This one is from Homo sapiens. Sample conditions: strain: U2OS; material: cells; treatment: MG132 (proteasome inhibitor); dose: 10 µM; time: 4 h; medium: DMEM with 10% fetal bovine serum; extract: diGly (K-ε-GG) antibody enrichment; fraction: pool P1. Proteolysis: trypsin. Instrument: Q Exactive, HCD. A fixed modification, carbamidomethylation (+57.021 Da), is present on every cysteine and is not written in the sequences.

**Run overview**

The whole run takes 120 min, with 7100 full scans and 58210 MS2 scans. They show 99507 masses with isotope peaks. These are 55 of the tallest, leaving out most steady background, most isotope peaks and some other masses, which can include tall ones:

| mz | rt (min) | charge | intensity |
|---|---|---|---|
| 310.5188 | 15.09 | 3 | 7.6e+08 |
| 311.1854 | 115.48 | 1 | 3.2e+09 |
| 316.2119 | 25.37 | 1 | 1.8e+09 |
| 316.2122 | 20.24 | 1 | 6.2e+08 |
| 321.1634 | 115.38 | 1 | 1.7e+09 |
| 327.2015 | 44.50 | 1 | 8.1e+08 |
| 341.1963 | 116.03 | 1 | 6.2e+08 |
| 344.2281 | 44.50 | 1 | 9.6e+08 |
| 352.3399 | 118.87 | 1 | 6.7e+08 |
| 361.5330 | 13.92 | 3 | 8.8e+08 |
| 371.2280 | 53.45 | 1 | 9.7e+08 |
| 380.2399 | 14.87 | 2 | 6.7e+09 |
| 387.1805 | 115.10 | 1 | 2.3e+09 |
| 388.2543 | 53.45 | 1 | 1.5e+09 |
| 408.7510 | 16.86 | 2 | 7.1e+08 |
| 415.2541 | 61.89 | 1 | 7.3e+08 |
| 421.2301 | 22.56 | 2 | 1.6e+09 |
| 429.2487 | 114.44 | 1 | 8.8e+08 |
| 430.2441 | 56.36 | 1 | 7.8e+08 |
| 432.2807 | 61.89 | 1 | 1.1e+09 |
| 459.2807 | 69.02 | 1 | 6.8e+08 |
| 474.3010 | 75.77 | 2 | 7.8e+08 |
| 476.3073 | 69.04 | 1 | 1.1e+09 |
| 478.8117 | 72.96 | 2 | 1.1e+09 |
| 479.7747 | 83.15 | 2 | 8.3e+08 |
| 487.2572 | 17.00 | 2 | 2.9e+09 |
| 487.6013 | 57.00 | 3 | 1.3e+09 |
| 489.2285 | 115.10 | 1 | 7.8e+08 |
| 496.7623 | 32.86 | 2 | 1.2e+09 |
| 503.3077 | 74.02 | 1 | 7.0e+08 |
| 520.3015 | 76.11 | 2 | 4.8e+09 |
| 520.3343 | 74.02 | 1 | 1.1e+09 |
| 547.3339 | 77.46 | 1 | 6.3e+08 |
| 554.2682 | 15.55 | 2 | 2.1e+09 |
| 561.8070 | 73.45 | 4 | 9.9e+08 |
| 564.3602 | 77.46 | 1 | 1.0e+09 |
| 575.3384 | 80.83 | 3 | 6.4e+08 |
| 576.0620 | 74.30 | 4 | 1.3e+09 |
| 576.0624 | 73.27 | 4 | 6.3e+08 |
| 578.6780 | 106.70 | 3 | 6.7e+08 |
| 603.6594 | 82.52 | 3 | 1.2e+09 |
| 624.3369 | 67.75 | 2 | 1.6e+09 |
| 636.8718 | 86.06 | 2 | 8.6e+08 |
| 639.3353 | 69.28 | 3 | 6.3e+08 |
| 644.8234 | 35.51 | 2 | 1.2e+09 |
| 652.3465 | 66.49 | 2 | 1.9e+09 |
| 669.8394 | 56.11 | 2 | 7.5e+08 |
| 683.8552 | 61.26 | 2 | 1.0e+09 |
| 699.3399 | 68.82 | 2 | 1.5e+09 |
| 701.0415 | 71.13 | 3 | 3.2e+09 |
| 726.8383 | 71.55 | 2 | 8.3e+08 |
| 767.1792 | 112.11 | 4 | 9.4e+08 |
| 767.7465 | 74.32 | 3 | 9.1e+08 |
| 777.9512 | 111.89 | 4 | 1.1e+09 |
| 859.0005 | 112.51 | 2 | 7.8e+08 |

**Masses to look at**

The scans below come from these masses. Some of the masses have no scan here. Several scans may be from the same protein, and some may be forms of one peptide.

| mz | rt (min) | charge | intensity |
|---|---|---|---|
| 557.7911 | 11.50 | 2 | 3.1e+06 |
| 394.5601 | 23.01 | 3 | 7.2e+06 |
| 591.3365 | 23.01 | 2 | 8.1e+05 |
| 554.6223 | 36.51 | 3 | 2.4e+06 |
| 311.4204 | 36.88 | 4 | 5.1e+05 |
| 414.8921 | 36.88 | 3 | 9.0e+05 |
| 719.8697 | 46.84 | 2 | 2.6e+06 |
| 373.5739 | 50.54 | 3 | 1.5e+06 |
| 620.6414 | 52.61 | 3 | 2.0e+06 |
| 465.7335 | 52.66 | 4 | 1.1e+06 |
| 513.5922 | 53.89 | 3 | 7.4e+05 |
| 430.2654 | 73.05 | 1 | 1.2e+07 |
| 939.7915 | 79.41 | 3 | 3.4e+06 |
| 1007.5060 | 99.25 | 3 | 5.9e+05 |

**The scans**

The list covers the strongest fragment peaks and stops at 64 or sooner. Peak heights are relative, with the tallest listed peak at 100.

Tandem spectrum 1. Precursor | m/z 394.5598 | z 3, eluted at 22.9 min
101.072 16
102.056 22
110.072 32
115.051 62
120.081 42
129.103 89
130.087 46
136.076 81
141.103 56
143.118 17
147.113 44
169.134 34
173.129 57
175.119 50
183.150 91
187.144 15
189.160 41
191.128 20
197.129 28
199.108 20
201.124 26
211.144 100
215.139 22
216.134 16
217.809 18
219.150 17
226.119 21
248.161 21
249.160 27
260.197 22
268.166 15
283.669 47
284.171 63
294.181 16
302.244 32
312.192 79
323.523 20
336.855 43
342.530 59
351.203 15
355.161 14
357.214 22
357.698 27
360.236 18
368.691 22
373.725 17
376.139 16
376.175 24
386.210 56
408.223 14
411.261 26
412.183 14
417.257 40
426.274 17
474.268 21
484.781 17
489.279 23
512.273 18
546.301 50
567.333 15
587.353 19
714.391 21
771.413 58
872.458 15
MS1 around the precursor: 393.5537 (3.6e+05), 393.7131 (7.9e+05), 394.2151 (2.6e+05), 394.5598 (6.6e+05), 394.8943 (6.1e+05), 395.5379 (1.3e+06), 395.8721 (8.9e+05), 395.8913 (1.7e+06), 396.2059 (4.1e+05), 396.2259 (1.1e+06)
ID: VPLTPQEK(gg)R, probability 99%
Protein: N-acetylgalactosaminyltransferase 7 (GALNT7, Q86SF2)
Assignments: 175.12: y1 | 417.26: y2 | 546.30: y3 | 771.41: y5 | 386.21: y5++ | 872.46: y6 | 197.13: b2 | 411.26: b4 | 169.13: a2 | 101.07: immonium Q | 102.06: immonium E

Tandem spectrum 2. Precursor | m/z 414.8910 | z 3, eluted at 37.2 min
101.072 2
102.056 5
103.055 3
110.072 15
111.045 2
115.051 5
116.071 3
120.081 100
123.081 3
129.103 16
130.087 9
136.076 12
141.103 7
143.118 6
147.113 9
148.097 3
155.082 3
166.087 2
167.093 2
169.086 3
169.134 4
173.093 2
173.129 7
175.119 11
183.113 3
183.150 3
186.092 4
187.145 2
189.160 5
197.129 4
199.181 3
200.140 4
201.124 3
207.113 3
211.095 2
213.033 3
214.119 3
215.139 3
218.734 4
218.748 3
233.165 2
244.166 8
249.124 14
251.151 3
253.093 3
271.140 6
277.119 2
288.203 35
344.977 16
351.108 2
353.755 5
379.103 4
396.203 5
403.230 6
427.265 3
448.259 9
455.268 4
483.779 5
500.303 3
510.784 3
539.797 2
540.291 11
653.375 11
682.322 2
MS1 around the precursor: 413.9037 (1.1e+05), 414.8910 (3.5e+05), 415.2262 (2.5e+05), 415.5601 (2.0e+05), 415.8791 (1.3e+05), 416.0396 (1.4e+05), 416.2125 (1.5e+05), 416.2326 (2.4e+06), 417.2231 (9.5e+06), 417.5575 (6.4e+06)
ID: FEAK(gg)IHDLR, probability 99%
Protein: Disks large homolog 2 (DLG2, Q15700) (or a close relative)
Assignments: 175.12: y1 | 288.20: y2 | 403.23: y3 | 540.29: y4 | 653.38: y5 | 448.26: y6++ | 483.78: y7++ | 277.12: b2 | 249.12: a2 | 251.15: internal-IH | 253.09: internal-HD | 427.27: internal-AK(gg)I | 102.06: immonium E | 110.07: immonium H | 120.08: immonium F

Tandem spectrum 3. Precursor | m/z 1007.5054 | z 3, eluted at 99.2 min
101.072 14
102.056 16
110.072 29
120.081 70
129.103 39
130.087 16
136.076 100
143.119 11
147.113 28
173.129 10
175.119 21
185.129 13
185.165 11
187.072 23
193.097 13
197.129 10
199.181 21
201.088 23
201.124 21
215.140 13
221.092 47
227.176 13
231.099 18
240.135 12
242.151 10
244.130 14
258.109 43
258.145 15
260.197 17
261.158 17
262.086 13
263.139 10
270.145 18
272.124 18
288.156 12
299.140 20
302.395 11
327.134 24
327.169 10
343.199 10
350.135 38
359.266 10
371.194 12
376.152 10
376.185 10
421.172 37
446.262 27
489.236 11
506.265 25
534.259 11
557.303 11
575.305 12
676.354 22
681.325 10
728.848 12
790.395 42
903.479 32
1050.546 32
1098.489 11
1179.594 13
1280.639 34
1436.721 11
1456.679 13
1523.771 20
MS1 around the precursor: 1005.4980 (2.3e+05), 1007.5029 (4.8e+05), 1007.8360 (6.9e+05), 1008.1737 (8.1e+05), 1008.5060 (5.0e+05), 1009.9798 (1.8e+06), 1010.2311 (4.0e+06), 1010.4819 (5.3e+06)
ID: YGEALFM(ox)NSK(gg)LISGVTEFLNTEGELK, probability 99%
Protein: Thyrotropin-releasing hormone-degrading ectoenzyme (TRHDE, Q9UKU6)
Assignments: 147.11: y1 | 260.20: y2 | 446.26: y4 | 575.31: y5 | 288.16: y5++ | 676.35: y6 | 790.40: y7 | 903.48: y8 | 1050.55: y9 | 1179.59: y10 | 1280.64: y11 | 1436.72: y13 | 1523.77: y14 | 221.09: b2 | 350.14: b3 | 421.17: b4 | 534.26: b5 | 681.33: b6 | 129.10: y1-H2O | 130.09: y1-NH3 | 193.10: a2 | 506.27: a5 | 173.13: internal-IS-CO | 185.13: internal-AL | 187.07: internal-GE | 199.18: internal-LI-CO | 201.09: internal-EA | 201.12: internal-IS | 227.18: internal-LI | 231.10: internal-TE | 240.14: internal-ISG-H2O | 244.13: internal-SGV | 258.11: internal-GEA | 258.15: internal-ISG | 261.16: internal-LF | 262.09: internal-M(ox)N | 371.19: internal-GEAL | 557.30: internal-NSK(gg)L | 102.06: immonium E | 120.08: immonium F | 136.08: immonium Y

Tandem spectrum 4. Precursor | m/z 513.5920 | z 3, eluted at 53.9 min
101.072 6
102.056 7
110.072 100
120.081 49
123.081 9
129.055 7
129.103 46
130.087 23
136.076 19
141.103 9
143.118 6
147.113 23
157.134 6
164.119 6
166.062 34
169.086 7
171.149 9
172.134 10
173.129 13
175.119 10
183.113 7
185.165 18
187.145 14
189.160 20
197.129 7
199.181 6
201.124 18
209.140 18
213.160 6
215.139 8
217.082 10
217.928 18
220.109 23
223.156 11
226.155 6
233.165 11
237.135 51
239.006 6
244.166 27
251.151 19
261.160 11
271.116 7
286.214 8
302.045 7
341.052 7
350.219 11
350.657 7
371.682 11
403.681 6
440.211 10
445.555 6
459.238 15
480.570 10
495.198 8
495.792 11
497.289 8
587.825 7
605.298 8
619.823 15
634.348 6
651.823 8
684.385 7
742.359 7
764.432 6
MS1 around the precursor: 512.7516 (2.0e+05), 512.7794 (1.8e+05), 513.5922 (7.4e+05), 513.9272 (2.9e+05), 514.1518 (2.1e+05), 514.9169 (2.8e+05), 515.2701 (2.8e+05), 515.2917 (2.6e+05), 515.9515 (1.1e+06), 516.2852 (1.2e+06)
ID: no confident match

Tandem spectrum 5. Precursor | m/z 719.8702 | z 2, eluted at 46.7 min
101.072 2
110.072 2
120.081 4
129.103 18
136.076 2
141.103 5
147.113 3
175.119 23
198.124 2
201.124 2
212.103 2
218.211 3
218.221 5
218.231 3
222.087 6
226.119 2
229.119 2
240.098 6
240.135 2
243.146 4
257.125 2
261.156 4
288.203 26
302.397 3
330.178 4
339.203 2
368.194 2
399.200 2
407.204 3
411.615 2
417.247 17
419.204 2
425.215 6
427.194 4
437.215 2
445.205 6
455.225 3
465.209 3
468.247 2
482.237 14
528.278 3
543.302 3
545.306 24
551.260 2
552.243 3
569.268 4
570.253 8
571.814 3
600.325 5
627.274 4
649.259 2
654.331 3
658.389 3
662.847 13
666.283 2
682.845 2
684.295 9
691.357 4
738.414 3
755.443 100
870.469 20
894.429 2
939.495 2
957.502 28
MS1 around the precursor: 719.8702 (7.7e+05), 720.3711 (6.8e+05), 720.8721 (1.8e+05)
ID: (pyro)-QQK(gg)SDPIQEIR, probability 99%
Protein: Endoplasmic reticulum resident protein 44 (ERP44, Q9BS26)
Assignments: 175.12: y1 | 288.20: y2 | 417.25: y3 | 545.31: y4 | 658.39: y5 | 755.44: y6 | 870.47: y7 | 957.50: y8 | 600.33: y9++ | 240.10: b2 | 482.24: b3 | 569.27: b4 | 684.30: b5 | 894.43: b7 | 528.28: y4-NH3 | 738.41: y6-NH3 | 939.50: y8-H2O | 222.09: b2-H2O | 465.21: b3-NH3 | 551.26: b4-H2O | 552.24: b4-NH3 | 666.28: b5-H2O | 212.10: a2 | 330.18: internal-K(gg)S | 339.20: internal-PIQ | 427.19: internal-K(gg)SD-H2O | 445.21: internal-K(gg)SD | 468.25: internal-PIQE | 101.07: immonium Q

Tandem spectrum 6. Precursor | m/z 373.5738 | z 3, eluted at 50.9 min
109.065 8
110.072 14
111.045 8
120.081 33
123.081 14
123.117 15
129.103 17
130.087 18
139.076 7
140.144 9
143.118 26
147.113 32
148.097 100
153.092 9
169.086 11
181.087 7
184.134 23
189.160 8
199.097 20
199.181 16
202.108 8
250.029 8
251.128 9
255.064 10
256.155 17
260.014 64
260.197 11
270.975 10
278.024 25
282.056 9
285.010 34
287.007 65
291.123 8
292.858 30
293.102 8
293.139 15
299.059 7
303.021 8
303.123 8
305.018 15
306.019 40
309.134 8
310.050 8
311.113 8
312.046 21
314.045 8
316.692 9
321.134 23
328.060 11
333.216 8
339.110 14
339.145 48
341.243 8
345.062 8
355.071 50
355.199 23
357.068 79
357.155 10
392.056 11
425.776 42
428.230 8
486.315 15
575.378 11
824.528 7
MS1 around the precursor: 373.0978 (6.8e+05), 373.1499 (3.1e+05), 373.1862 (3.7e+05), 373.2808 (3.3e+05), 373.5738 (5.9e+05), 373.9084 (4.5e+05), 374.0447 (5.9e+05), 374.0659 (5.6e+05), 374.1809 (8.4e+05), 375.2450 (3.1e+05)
ID: no reliable match

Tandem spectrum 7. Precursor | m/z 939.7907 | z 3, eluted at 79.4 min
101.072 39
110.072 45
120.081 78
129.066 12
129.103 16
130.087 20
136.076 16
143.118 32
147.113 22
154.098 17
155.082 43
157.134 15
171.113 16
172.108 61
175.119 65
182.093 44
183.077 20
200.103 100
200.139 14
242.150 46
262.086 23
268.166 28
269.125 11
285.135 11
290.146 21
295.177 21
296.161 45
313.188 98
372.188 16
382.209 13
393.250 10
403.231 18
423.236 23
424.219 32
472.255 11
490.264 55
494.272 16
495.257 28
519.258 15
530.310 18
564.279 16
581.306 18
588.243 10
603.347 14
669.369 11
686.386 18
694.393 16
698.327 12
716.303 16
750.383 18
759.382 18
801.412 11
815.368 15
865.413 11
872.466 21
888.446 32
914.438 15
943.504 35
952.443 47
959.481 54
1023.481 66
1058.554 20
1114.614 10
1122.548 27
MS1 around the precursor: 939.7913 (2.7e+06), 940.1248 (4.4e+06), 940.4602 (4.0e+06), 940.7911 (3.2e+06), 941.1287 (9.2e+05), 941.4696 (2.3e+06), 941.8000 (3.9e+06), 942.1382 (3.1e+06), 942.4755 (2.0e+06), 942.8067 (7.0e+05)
ID: QAIQASIK(gg)EFGFNM(ox)VASDM(ox)ISLDR, probability 99%
Protein: N-acetylgalactosaminyltransferase 7 (GALNT7, Q86SF2)
Assignments: 175.12: y1 | 290.15: y2 | 403.23: y3 | 490.26: y4 | 603.35: y5 | 750.38: y6 | 865.41: y7 | 952.44: y8 | 1023.48: y9 | 1122.55: y10 | 200.10: b2 | 313.19: b3 | 472.26: y4-H2O | 686.39: y6-CH4SO | 801.41: y7-CH4SO | 888.45: y8-CH4SO | 959.48: y9-CH4SO | 1058.55: y10-CH4SO | 182.09: b2-H2O | 183.08: b2-NH3 | 295.18: b3-H2O | 296.16: b3-NH3 | 423.24: b4-H2O | 424.22: b4-NH3 | 494.27: b5-H2O | 495.26: b5-NH3 | 581.31: b6-H2O | 694.39: b7-H2O | 101.07: a1 | 172.11: a2 | 143.12: internal-VA-CO | 171.11: internal-VA | 242.15: internal-IQ | 262.09: internal-NM(ox) | 372.19: internal-K(gg)E | 519.26: internal-K(gg)EF | 120.08: immonium F

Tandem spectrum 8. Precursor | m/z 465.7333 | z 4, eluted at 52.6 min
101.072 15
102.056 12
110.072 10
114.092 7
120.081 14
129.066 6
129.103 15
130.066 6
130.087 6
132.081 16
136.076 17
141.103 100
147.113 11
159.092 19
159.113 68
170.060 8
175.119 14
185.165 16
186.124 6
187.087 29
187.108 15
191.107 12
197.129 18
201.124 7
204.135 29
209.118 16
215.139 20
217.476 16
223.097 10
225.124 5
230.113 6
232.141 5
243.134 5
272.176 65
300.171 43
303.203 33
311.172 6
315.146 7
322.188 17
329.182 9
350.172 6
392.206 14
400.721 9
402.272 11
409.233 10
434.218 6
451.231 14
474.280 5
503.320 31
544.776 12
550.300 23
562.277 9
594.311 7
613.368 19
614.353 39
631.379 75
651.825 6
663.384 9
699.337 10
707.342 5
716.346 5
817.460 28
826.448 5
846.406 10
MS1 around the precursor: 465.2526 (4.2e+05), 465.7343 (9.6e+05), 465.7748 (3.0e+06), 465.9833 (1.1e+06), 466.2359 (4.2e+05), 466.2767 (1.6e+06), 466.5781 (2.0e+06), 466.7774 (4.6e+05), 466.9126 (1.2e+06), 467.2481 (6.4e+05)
ID: SVELEDVK(gg)FHQCVR, probability 99%
Protein: AP-1 complex subunit mu-2 (AP1M2, Q9Y6Q5) (or a close relative)
Assignments: 175.12: y1 | 434.22: y3 | 562.28: y4 | 699.34: y5 | 350.17: y5++ | 846.41: y6 | 544.78: y7++ | 594.31: y8++ | 651.83: y9++ | 716.35: y10++ | 187.11: b2 | 707.34: y10-H2O++ | 159.11: a2 | 101.07: immonium Q | 102.06: immonium E | 110.07: immonium H | 120.08: immonium F
Further peaks fit a co-eluting peptide: LWQTVVGK/2 at m/z 465.77, with 147.11: y1 | 204.14: y2 | 300.17: b2 | 303.20: y3 | 402.27: y4 | 503.32: y5 | 631.38: y6 | 817.46: y7

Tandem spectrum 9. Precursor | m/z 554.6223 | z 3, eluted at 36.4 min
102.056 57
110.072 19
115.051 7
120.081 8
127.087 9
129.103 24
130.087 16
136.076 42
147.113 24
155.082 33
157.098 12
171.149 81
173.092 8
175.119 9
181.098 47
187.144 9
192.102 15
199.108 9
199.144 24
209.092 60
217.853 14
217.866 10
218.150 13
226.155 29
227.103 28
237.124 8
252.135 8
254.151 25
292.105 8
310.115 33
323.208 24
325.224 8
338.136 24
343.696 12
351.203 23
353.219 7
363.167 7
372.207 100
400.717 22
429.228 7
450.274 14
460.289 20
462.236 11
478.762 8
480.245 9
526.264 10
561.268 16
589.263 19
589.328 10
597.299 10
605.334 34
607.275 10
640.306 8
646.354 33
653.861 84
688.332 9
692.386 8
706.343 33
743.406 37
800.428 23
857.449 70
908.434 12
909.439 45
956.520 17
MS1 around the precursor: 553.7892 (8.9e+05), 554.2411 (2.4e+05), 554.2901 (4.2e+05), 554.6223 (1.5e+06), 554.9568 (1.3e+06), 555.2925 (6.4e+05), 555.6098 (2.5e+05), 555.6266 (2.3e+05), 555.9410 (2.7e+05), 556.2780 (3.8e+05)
ID: EPEPPGVVGGPGEK(gg)AK, probability 99%
Protein: N-acetylgalactosaminyltransferase 7 (GALNT7, Q86SF2)
Assignments: 147.11: y1 | 218.15: y2 | 460.29: y3 | 589.33: y4 | 646.35: y5 | 743.41: y6 | 372.21: y6++ | 800.43: y7 | 400.72: y7++ | 857.45: y8 | 429.23: y8++ | 956.52: y9 | 478.76: y9++ | 605.33: y12++ | 653.86: y13++ | 227.10: b2 | 607.28: b6 | 706.34: b7 | 129.10: y1-H2O | 130.09: y1-NH3 | 209.09: b2-H2O | 338.14: b3-H2O | 589.26: b6-H2O | 688.33: b7-H2O | 102.06: a1 | 199.11: a2 | 115.05: internal-GG | 127.09: internal-PG-CO | 155.08: internal-PG | 157.10: internal-GV | 171.15: internal-VV-CO | 199.14: internal-VV | 252.14: internal-PPG | 254.15: internal-PGV | 351.20: internal-PPGV | 353.22: internal-PGVV | 450.27: internal-PPGVV | 526.26: internal-PGEK(gg) | 597.30: internal-PGEK(gg)A

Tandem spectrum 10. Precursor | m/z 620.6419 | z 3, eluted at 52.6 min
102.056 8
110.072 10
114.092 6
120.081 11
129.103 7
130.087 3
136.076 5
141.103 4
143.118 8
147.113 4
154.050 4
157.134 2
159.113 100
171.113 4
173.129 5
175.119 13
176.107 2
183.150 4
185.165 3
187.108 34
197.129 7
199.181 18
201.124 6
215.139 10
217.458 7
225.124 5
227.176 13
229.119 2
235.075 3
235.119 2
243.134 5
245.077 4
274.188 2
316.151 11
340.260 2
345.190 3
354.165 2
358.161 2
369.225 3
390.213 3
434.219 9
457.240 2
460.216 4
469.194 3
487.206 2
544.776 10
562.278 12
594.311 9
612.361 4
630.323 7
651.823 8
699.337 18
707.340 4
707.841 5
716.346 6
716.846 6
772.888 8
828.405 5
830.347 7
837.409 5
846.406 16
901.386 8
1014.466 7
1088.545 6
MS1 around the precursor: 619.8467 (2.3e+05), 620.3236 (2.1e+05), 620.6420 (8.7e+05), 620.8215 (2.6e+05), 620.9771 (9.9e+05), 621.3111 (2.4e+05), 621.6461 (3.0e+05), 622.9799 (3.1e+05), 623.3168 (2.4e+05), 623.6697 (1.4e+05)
The same neutral mass as scan 8, at another charge and at about the same time. Recurring here: scan 8's y3, y4, y5, y6, y7++, y8++, y9++ and y10++.
ID: SVELEDVK(gg)FHQCVR, probability 99%
Protein: AP-1 complex subunit mu-2 (AP1M2, Q9Y6Q5) (or a close relative)
Assignments: 175.12: y1 | 274.19: y2 | 434.22: y3 | 562.28: y4 | 699.34: y5 | 846.41: y6 | 1088.55: y7 | 544.78: y7++ | 594.31: y8++ | 651.82: y9++ | 716.35: y10++ | 772.89: y11++ | 837.41: y12++ | 187.11: b2 | 316.15: b3 | 707.34: y10-H2O++ | 828.41: y12-H2O++ | 159.11: a2 | 201.12: internal-VE-CO | 215.14: internal-EL-CO | 225.12: internal-EL-H2O | 229.12: internal-VE | 243.13: internal-EL | 245.08: internal-ED | 358.16: internal-LED | 390.21: internal-K(gg)F | 457.24: internal-DVK(gg) | 487.21: internal-ELED | 102.06: immonium E | 110.07: immonium H | 120.08: immonium F | 707.84: y10-H2O++ M+1 | 716.85: y10++ M+1

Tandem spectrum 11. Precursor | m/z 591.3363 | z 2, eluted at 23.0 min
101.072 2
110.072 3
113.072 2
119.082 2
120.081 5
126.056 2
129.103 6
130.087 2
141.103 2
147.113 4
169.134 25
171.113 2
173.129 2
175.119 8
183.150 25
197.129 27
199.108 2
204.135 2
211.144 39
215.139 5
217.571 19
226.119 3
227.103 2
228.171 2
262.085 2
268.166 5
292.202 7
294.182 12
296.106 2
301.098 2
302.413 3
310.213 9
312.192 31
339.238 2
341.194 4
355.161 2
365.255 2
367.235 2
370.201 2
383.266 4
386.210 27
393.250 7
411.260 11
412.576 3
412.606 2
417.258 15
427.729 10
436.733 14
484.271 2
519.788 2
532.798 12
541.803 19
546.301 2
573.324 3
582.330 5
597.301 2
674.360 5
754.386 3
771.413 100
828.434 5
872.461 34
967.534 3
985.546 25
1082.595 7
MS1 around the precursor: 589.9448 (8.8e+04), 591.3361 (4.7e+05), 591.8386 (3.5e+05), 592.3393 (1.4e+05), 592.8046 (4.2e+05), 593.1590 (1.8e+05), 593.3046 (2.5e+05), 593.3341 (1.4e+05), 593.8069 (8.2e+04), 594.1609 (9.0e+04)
The same neutral mass as scan 1, at another charge and at about the same time. Recurring here: that scan's b2, b4, y1, y2, y3, y5, y5++ and y6.
ID: VPLTPQEK(gg)R, probability 99%
Protein: N-acetylgalactosaminyltransferase 7 (GALNT7, Q86SF2)
Assignments: 175.12: y1 | 417.26: y2 | 546.30: y3 | 674.36: y4 | 771.41: y5 | 386.21: y5++ | 872.46: y6 | 436.73: y6++ | 985.55: y7 | 1082.60: y8 | 541.80: y8++ | 197.13: b2 | 310.21: b3 | 411.26: b4 | 754.39: y5-NH3 | 427.73: y6-H2O++ | 967.53: y7-H2O | 484.27: y7-H2O++ | 532.80: y8-H2O++ | 292.20: b3-H2O | 393.25: b4-H2O | 169.13: a2 | 383.27: a4 | 582.33: precursor-H2O++ | 171.11: internal-TP-CO | 183.15: internal-PL-CO | 199.11: internal-TP | 211.14: internal-PL | 215.14: internal-LT | 226.12: internal-PQ | 294.18: internal-PLT-H2O | 312.19: internal-PLT | 355.16: internal-PQE | 597.30: internal-PQEK(gg) | 101.07: immonium Q

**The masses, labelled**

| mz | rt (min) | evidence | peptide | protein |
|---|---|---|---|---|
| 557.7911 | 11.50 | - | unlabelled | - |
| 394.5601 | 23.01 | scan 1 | VPLTPQEK(gg)R | GALNT7 |
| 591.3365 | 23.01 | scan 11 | VPLTPQEK(gg)R | GALNT7 |
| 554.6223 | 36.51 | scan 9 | EPEPPGVVGGPGEK(gg)AK | GALNT7 |
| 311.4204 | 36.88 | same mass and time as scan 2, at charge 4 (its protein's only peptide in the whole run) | FEAK(gg)IHDLR | DLG2 (or a close relative) (rests on one peptide) |
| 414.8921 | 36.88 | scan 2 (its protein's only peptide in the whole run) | FEAK(gg)IHDLR | DLG2 (or a close relative) (rests on one peptide) |
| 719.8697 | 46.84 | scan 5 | (pyro)-QQK(gg)SDPIQEIR | ERP44 |
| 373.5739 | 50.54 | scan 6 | unlabelled | - |
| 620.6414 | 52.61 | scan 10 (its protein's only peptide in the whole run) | SVELEDVK(gg)FHQCVR | AP1M2 (or a close relative) (rests on one peptide) |
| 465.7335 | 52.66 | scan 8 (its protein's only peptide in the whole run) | SVELEDVK(gg)FHQCVR | AP1M2 (or a close relative) (rests on one peptide) |
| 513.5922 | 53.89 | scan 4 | unlabelled | - |
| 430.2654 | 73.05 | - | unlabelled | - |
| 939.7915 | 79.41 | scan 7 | QAIQASIK(gg)EFGFNM(ox)VASDM(ox)ISLDR | GALNT7 |
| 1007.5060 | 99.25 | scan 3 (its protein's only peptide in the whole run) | YGEALFM(ox)NSK(gg)LISGVTEFLNTEGELK | TRHDE (rests on one peptide) |

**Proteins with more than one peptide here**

- Scans 1, 7, 9 and 11: 3 peptides of N-acetylgalactosaminyltransferase 7 (GALNT7, Q86SF2). These scans cover residues 139-154, 164-187 and 365-373 of its 657 residues.